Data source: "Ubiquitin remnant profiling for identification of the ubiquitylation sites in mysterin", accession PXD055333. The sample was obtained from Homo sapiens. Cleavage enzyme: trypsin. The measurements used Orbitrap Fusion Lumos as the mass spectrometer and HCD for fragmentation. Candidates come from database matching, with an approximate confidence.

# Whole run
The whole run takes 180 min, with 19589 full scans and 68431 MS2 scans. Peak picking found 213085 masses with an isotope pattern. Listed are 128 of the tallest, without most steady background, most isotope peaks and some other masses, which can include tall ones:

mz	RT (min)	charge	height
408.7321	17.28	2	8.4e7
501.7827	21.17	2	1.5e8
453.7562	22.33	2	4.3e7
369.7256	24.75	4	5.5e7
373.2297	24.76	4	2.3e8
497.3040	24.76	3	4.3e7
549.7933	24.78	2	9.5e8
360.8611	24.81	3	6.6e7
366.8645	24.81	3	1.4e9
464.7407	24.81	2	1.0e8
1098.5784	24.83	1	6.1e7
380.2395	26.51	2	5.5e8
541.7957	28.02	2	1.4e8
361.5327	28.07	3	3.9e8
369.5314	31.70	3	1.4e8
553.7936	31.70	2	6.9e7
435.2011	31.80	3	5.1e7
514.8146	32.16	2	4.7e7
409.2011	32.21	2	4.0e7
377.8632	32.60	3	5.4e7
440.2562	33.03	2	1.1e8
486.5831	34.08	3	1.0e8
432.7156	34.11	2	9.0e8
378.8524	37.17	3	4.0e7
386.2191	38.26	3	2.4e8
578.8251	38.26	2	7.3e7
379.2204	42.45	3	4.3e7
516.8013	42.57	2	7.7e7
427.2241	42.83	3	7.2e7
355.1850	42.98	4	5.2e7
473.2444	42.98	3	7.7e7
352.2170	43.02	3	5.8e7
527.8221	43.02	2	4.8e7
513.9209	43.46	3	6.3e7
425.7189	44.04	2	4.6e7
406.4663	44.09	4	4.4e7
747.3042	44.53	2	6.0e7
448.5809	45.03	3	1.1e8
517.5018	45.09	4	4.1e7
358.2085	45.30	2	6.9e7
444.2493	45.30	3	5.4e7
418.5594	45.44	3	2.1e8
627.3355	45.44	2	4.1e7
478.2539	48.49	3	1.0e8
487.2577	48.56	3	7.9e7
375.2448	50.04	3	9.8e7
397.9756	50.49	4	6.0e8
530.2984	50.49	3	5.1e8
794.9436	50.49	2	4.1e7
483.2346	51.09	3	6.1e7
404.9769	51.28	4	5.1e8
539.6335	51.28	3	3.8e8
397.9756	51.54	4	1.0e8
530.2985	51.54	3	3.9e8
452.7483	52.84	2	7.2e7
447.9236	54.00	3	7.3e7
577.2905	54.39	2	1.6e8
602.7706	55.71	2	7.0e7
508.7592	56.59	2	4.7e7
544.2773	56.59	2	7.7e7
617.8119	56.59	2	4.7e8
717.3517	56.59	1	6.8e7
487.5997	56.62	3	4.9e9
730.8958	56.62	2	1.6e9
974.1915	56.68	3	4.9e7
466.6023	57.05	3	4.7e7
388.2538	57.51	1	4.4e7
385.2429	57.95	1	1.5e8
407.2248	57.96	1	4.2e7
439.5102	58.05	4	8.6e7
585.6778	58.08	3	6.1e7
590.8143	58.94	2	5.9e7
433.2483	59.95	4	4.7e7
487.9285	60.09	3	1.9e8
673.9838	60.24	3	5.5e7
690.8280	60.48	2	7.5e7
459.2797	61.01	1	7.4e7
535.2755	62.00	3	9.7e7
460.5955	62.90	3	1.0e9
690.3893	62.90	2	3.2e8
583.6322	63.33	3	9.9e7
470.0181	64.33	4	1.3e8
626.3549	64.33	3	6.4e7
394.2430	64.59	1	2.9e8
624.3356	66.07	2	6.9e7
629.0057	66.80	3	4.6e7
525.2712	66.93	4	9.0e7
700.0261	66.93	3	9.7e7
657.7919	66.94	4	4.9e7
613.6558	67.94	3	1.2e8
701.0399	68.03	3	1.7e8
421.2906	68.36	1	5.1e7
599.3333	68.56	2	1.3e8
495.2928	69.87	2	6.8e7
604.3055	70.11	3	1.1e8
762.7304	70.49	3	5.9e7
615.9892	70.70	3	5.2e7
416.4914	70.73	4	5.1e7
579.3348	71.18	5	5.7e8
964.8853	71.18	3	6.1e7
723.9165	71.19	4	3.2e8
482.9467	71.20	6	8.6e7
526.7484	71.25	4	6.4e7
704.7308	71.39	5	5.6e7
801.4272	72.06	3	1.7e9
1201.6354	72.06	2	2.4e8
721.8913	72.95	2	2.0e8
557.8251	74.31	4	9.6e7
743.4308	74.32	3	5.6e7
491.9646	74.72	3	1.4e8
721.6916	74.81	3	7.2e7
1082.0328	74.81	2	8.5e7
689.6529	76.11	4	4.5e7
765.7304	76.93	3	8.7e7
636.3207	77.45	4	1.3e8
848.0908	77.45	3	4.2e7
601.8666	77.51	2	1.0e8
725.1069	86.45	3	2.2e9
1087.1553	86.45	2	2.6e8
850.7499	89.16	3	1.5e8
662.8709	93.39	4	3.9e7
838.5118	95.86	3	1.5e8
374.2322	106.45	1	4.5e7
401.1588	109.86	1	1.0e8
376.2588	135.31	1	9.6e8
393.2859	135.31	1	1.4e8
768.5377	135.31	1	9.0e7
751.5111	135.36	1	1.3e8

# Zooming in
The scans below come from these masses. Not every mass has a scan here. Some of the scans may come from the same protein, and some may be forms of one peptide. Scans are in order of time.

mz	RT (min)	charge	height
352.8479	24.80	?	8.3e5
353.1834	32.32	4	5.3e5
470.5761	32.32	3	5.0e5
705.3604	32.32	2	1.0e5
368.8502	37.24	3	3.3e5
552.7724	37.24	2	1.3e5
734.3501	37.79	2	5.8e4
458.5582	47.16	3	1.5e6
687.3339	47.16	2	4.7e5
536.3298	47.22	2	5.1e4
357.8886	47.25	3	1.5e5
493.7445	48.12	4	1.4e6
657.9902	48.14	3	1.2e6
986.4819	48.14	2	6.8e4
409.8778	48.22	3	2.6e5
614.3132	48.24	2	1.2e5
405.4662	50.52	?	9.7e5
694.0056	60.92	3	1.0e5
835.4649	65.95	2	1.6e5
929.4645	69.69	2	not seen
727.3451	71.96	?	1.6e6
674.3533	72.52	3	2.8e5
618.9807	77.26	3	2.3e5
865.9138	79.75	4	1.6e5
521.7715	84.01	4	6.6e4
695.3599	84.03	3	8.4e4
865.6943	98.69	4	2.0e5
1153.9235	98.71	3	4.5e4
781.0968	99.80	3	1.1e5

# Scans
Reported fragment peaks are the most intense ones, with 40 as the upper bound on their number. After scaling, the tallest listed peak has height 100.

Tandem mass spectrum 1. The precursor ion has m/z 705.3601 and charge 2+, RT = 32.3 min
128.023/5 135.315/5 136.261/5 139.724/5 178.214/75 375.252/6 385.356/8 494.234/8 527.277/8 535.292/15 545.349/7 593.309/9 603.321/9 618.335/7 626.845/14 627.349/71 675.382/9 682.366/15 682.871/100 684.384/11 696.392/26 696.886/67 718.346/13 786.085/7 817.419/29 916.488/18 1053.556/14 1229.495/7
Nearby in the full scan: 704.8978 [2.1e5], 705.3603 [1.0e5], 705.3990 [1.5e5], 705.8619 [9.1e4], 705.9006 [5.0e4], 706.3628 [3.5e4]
Leading candidate: VEQHVVDGK(+114.04)ER
Probability correct: 99%
Source protein: RNA-splicing ligase RtcB homolog (RTCB, Q9Y3I0)
Fragment matches: [(603.321, "y4"), (718.346, "y5"), (817.419, "y6"), (916.488, "y7"), (1053.556, "y8"), (527.277, "y8²⁺"), (494.234, "b4"), (593.309, "b5")]

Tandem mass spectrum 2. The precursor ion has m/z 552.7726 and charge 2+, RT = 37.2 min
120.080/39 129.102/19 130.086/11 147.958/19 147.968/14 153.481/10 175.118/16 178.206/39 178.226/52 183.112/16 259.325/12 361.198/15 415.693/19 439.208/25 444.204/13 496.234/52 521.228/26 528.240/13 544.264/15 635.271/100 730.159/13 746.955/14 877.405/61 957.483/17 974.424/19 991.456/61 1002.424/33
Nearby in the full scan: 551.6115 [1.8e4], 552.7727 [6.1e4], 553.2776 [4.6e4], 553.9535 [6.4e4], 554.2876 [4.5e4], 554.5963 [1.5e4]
Leading candidate: INK(+114.04)NC(+57.02)WR
Probability correct: 99%
Source protein: RNA-splicing ligase RtcB homolog (RTCB, Q9Y3I0)
Fragment matches: [(175.118, "y1"), (361.198, "y2"), (521.228, "y3"), (635.271, "y4"), (877.405, "y5"), (439.208, "y5²⁺"), (991.456, "y6"), (496.234, "y6²⁺"), (974.424, "y6-NH3"), (544.264, "p-NH3²⁺")]

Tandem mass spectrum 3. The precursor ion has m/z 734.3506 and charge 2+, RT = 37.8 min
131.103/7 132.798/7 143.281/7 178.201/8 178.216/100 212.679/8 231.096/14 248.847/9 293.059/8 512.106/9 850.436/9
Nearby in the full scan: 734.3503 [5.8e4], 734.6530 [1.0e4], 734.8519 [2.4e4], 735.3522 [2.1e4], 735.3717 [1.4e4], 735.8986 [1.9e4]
Leading candidate: TEVC(+57.02)QTC(+57.02)SK(+114.04)LK
Probability correct: 55%
Source protein: Pre-mRNA-splicing factor RBM22 (RBM22, Q9NW64), if the peptide is right
Fragment matches: [(850.436, "y6"), (231.096, "b2")]

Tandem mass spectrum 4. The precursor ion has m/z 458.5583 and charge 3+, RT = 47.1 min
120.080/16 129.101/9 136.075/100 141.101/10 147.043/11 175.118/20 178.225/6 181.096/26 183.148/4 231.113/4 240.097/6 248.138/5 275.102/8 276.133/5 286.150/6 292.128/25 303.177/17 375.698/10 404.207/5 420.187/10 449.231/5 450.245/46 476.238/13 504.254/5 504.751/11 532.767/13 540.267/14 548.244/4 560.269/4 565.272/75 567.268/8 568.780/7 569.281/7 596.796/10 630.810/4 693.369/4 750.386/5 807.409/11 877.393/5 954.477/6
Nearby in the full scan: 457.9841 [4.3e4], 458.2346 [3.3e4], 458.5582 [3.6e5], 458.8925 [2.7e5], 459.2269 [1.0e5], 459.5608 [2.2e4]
Leading candidate: YQQFK(+114.04)DFQR
Probability correct: 99%
Source protein: Spliceosome RNA helicase DDX39B (DDX39B, Q13838) (or a close relative)
Fragment matches: [(175.118, "y1"), (303.177, "y2"), (450.245, "y3"), (565.272, "y4"), (807.409, "y5"), (404.207, "y5²⁺"), (954.477, "y6"), (292.128, "b2"), (420.187, "b3"), (286.150, "y2-NH3"), (548.244, "y4-NH3"), (532.767, "y7-H2O²⁺"), (596.796, "y8-H2O²⁺"), (275.102, "b2-NH3"), (248.138, "QF-CO internal"), (276.133, "QF internal"), (120.080, "imm. F"), (136.075, "imm. Y")]

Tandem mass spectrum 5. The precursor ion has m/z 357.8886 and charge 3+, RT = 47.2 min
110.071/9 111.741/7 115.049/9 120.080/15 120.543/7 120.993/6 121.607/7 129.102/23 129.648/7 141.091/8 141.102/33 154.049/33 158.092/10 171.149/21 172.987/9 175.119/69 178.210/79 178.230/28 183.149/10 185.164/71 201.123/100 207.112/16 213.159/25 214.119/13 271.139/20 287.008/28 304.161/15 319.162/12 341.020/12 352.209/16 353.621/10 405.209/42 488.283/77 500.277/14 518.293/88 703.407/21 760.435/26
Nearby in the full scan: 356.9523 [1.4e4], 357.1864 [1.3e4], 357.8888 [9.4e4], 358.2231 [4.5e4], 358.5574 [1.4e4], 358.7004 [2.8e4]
Leading candidate: LVVK(+114.04)LTER
Probability correct: 99%
Source protein: Chaperone Ric-8A (RIC8A, Q9NPQ8)
Fragment matches: [(175.119, "y1"), (304.161, "y2"), (405.209, "y3"), (518.293, "y4"), (760.435, "y5"), (213.159, "b2"), (158.092, "y1-NH3"), (500.277, "y4-H2O"), (185.164, "a2"), (352.209, "p-NH3³⁺")]

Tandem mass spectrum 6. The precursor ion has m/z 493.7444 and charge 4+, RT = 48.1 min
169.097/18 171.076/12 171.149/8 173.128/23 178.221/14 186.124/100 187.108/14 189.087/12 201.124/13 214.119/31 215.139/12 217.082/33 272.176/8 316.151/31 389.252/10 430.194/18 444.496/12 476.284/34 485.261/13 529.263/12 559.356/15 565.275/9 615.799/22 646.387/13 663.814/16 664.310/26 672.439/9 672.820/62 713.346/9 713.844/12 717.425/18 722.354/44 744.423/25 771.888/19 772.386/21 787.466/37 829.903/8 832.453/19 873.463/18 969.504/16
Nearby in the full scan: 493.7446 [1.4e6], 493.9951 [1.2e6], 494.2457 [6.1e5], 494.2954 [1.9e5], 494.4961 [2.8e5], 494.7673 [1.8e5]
Leading candidate: NVTDVVNTC(+57.02)HDAGISK(+114.04)K
Probability correct: 98%
Source protein: RNA-splicing ligase RtcB homolog (RTCB, Q9Y3I0)
Fragment matches: [(389.252, "y2"), (476.284, "y3"), (646.387, "y5"), (717.425, "y6"), (832.453, "y7"), (969.504, "y8"), (485.261, "y8²⁺"), (565.275, "y9²⁺"), (615.799, "y10²⁺"), (672.820, "y11²⁺"), (722.354, "y12²⁺"), (771.888, "y13²⁺"), (214.119, "b2"), (430.194, "b4"), (529.263, "b5"), (663.814, "y11-H2O²⁺"), (664.310, "y11-NH3²⁺"), (713.346, "y12-H2O²⁺"), (713.844, "y12-NH3²⁺"), (186.124, "a2"), (173.128, "VT-CO internal"), (189.087, "TD-CO internal"), (201.124, "VT internal"), (217.082, "TD internal"), (316.151, "VTD internal"), (772.386, "y13²⁺+i")]

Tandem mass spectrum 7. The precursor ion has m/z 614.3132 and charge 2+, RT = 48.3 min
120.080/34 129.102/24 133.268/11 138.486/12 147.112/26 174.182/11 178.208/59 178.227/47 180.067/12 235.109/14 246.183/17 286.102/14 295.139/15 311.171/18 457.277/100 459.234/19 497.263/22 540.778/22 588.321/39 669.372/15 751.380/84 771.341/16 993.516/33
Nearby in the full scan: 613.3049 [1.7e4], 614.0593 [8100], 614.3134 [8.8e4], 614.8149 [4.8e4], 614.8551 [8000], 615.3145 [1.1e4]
Leading candidate: FSK(+114.04)YMPNVK
Probability correct: 99%
Source protein: Spliceosome RNA helicase DDX39B (DDX39B, Q13838)
Fragment matches: [(147.112, "y1"), (246.183, "y2"), (457.277, "y4"), (588.321, "y5"), (751.380, "y6"), (993.516, "y7"), (497.263, "y7²⁺"), (540.778, "y8²⁺"), (235.109, "b2"), (771.341, "b5"), (129.102, "y1-H2O"), (459.234, "b3-H2O"), (311.171, "PNV internal"), (120.080, "imm. F")]

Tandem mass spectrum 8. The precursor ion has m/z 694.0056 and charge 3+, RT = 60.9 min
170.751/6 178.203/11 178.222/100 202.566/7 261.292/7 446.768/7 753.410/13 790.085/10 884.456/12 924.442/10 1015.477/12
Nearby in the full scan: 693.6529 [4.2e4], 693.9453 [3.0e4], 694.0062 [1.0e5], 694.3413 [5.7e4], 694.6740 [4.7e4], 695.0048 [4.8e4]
Leading candidate: MTPHEK(+114.04)QVMMFSATLSK
Probability correct: 60%
Source protein: Spliceosome RNA helicase DDX39B (DDX39B, Q13838), if the peptide is right
Fragment matches: [(753.410, "y7"), (884.456, "y8"), (1015.477, "y9")]

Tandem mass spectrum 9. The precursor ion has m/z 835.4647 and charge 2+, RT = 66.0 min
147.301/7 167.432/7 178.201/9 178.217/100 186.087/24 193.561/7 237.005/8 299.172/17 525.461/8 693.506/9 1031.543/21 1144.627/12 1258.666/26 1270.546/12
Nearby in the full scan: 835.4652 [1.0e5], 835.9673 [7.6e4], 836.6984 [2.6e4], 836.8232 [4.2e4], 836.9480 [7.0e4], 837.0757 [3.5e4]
Leading candidate: GQILNLTQALK(+114.04)DNK
Probability correct: 80%
Other candidates: GQILNLTQALKDNK(+114.04) (confidence 5%)
Source protein: Phosphatidylinositol 4-kinase type 2-alpha (PI4K2A, Q9BTU6)
Fragment matches (best match): [(1031.543, "y8"), (1144.627, "y9"), (1258.666, "y10"), (186.087, "b2"), (299.172, "b3")]

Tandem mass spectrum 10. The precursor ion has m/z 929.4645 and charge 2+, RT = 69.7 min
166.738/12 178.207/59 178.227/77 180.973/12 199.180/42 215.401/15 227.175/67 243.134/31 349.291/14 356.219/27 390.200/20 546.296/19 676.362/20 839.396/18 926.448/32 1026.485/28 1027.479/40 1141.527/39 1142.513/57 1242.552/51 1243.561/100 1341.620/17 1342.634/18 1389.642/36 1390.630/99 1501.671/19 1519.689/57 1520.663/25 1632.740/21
Leading candidate: LLLEFTDTSYEEK(+114.04)R
Probability correct: 90%
Source protein: Glutathione S-transferase Mu 3 (GSTM3, P21266)
Fragment matches: [(546.296, "y3"), (1026.485, "y7"), (1141.527, "y8"), (1242.552, "y9"), (1389.642, "y10"), (227.175, "b2"), (1501.671, "y11-NH3"), (199.180, "a2"), (356.219, "LLE internal"), (390.200, "LEF internal")]

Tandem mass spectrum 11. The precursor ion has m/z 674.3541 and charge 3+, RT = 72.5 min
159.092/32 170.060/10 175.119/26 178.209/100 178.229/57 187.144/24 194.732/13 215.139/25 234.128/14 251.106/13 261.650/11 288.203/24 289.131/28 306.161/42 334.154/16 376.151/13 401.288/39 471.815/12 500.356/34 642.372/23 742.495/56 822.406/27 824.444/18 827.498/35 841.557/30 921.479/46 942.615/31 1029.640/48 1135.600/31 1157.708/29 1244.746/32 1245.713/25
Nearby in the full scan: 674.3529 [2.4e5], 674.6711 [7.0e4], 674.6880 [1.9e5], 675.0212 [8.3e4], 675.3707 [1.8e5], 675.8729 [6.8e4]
Leading candidate: WFEENASQSTVK(+114.04)VLIR
Probability correct: 99%
Source protein: Interleukin enhancer-binding factor 2 (ILF2, Q12905)
Fragment matches: [(175.119, "y1"), (288.203, "y2"), (401.288, "y3"), (500.356, "y4"), (742.495, "y5"), (841.557, "y6"), (942.615, "y7"), (471.815, "y7²⁺"), (1029.640, "y8"), (1157.708, "y9"), (1244.746, "y10"), (334.154, "b2"), (306.161, "a2"), (159.092, "imm. W")]

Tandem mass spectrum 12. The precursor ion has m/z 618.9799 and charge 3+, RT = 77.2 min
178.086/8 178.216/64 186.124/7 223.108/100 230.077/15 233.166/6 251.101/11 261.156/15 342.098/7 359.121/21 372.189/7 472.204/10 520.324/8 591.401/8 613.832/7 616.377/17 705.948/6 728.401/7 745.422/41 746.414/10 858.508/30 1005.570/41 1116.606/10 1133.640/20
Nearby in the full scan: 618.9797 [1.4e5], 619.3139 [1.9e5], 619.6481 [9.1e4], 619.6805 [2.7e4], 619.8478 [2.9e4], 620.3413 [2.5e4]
Leading candidate: SYNDELQFLEK(+114.04)INK
Probability correct: 99%
Source protein: RNA-splicing ligase RtcB homolog (RTCB, Q9Y3I0)
Fragment matches: [(261.156, "y2"), (616.377, "y4"), (745.422, "y5"), (858.508, "y6"), (1005.570, "y7"), (1133.640, "y8"), (251.101, "b2"), (728.401, "y5-NH3"), (1116.606, "y8-NH3"), (223.108, "a2"), (230.077, "ND internal"), (359.121, "NDE internal"), (372.189, "EK(+114.04) internal"), (472.204, "NDEL internal")]

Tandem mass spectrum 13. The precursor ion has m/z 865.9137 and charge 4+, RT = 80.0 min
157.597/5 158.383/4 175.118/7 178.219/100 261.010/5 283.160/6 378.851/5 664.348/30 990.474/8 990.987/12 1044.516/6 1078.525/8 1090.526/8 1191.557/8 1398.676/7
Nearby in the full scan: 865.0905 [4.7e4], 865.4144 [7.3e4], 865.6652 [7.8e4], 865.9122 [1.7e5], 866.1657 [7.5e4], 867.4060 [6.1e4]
Leading candidate: no peptide assigned

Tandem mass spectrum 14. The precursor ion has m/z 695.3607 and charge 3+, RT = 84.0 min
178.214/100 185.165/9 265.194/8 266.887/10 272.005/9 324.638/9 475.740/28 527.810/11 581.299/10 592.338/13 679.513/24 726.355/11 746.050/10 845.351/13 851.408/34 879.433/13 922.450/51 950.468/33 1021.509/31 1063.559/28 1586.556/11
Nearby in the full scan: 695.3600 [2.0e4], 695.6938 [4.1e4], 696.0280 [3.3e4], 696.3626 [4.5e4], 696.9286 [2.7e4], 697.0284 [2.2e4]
Leading candidate: GLGHQVATDALVAMEK(+114.04)AMK
Probability correct: 85%
Source protein: RNA-splicing ligase RtcB homolog (RTCB, Q9Y3I0)
Fragment matches: [(851.408, "y6"), (922.450, "y7"), (1021.509, "y8"), (879.433, "b9"), (950.468, "b10"), (475.740, "b10²⁺"), (1063.559, "b11")]

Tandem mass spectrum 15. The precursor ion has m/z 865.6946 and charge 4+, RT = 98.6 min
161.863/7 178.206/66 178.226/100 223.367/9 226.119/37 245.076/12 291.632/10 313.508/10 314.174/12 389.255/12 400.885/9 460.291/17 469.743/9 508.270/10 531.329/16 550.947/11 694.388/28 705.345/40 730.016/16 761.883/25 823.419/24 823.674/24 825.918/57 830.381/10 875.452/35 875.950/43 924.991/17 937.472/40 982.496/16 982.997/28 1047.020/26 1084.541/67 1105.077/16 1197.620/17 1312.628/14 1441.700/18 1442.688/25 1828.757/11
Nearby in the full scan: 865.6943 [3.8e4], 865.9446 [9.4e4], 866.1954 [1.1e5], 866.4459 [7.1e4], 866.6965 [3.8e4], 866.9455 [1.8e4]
Leading candidate: GLPQLGTLGAGNHYAEIQVVDEIFNEYAAK(+114.04)K
Probability correct: 90%
Source protein: RNA-splicing ligase RtcB homolog (RTCB, Q9Y3I0)
Fragment matches: [(389.255, "y2"), (460.291, "y3"), (531.329, "y4"), (694.388, "y5"), (823.419, "y6"), (937.472, "y7"), (1084.541, "y8"), (1197.620, "y9"), (1441.700, "y11"), (761.883, "y12-H2O²⁺"), (875.452, "y14-H2O²⁺"), (875.950, "y14-NH3²⁺"), (314.174, "AEI internal")]

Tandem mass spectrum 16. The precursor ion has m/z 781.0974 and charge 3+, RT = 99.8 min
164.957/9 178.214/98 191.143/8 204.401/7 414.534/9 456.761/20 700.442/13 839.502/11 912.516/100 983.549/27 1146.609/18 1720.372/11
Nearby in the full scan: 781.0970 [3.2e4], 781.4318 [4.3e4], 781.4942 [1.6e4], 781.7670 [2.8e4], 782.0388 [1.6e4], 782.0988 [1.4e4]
Leading candidate: QK(+114.04)LLLELDQYAPDVAELIR
Probability correct: 90%
Source protein: GPI-anchor transamidase component PIGU (PIGU, Q9H490)
Fragment matches: [(700.442, "y6"), (912.516, "y8"), (456.761, "y8²⁺"), (983.549, "y9"), (1146.609, "y10"), (839.502, "b6")]

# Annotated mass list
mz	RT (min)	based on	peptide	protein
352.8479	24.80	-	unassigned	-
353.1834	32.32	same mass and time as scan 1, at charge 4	VEQHVVDGK(+114.04)ER	RTCB
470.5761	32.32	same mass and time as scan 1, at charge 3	VEQHVVDGK(+114.04)ER	RTCB
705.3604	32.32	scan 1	VEQHVVDGK(+114.04)ER	RTCB
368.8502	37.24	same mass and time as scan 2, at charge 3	INK(+114.04)NC(+57.02)WR	RTCB
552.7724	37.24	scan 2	INK(+114.04)NC(+57.02)WR	RTCB
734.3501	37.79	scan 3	TEVC(+57.02)QTC(+57.02)SK(+114.04)LK (uncertain)	RBM22, if the peptide is right
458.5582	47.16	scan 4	YQQFK(+114.04)DFQR	DDX39B (or a close relative)
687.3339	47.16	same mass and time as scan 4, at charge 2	YQQFK(+114.04)DFQR	DDX39B (or a close relative)
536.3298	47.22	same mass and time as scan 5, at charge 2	LVVK(+114.04)LTER	RIC8A
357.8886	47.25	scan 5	LVVK(+114.04)LTER	RIC8A
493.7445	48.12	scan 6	NVTDVVNTC(+57.02)HDAGISK(+114.04)K	RTCB
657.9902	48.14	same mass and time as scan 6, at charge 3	NVTDVVNTC(+57.02)HDAGISK(+114.04)K	RTCB
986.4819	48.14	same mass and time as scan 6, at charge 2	NVTDVVNTC(+57.02)HDAGISK(+114.04)K	RTCB
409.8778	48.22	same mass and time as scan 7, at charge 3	FSK(+114.04)YMPNVK	DDX39B
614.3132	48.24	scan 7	FSK(+114.04)YMPNVK	DDX39B
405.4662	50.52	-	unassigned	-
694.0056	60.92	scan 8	MTPHEK(+114.04)QVMMFSATLSK (uncertain)	DDX39B, if the peptide is right
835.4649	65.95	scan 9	GQILNLTQALK(+114.04)DNK (site uncertain)	PI4K2A
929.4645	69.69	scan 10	LLLEFTDTSYEEK(+114.04)R	GSTM3
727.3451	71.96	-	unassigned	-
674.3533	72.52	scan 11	WFEENASQSTVK(+114.04)VLIR	ILF2
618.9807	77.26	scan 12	SYNDELQFLEK(+114.04)INK	RTCB
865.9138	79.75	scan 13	unassigned	-
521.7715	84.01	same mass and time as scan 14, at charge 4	GLGHQVATDALVAMEK(+114.04)AMK	RTCB
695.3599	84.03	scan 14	GLGHQVATDALVAMEK(+114.04)AMK	RTCB
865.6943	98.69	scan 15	GLPQLGTLGAGNHYAEIQVVDEIFNEYAAK(+114.04)K	RTCB
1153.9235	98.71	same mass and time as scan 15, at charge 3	GLPQLGTLGAGNHYAEIQVVDEIFNEYAAK(+114.04)K	RTCB
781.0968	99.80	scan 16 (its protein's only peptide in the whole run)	QK(+114.04)LLLELDQYAPDVAELIR	PIGU (rests on one peptide)

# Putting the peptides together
- Scans 1, 2, 6, 12, 14 and 15: 6 peptides of RNA-splicing ligase RtcB homolog (RTCB, Q9Y3I0). These scans cover residues 4-21, 215-245, 264-282, 358-368 and 477-493 of its 505 residues.
- Scans 4 and 7: 2 peptides of Spliceosome RNA helicase DDX39B (DDX39B, Q13838). These scans cover residues 136-144 and 330-338 of its 428 residues. 1 of the peptides could also come from a close relative. Scan 8 may belong here too.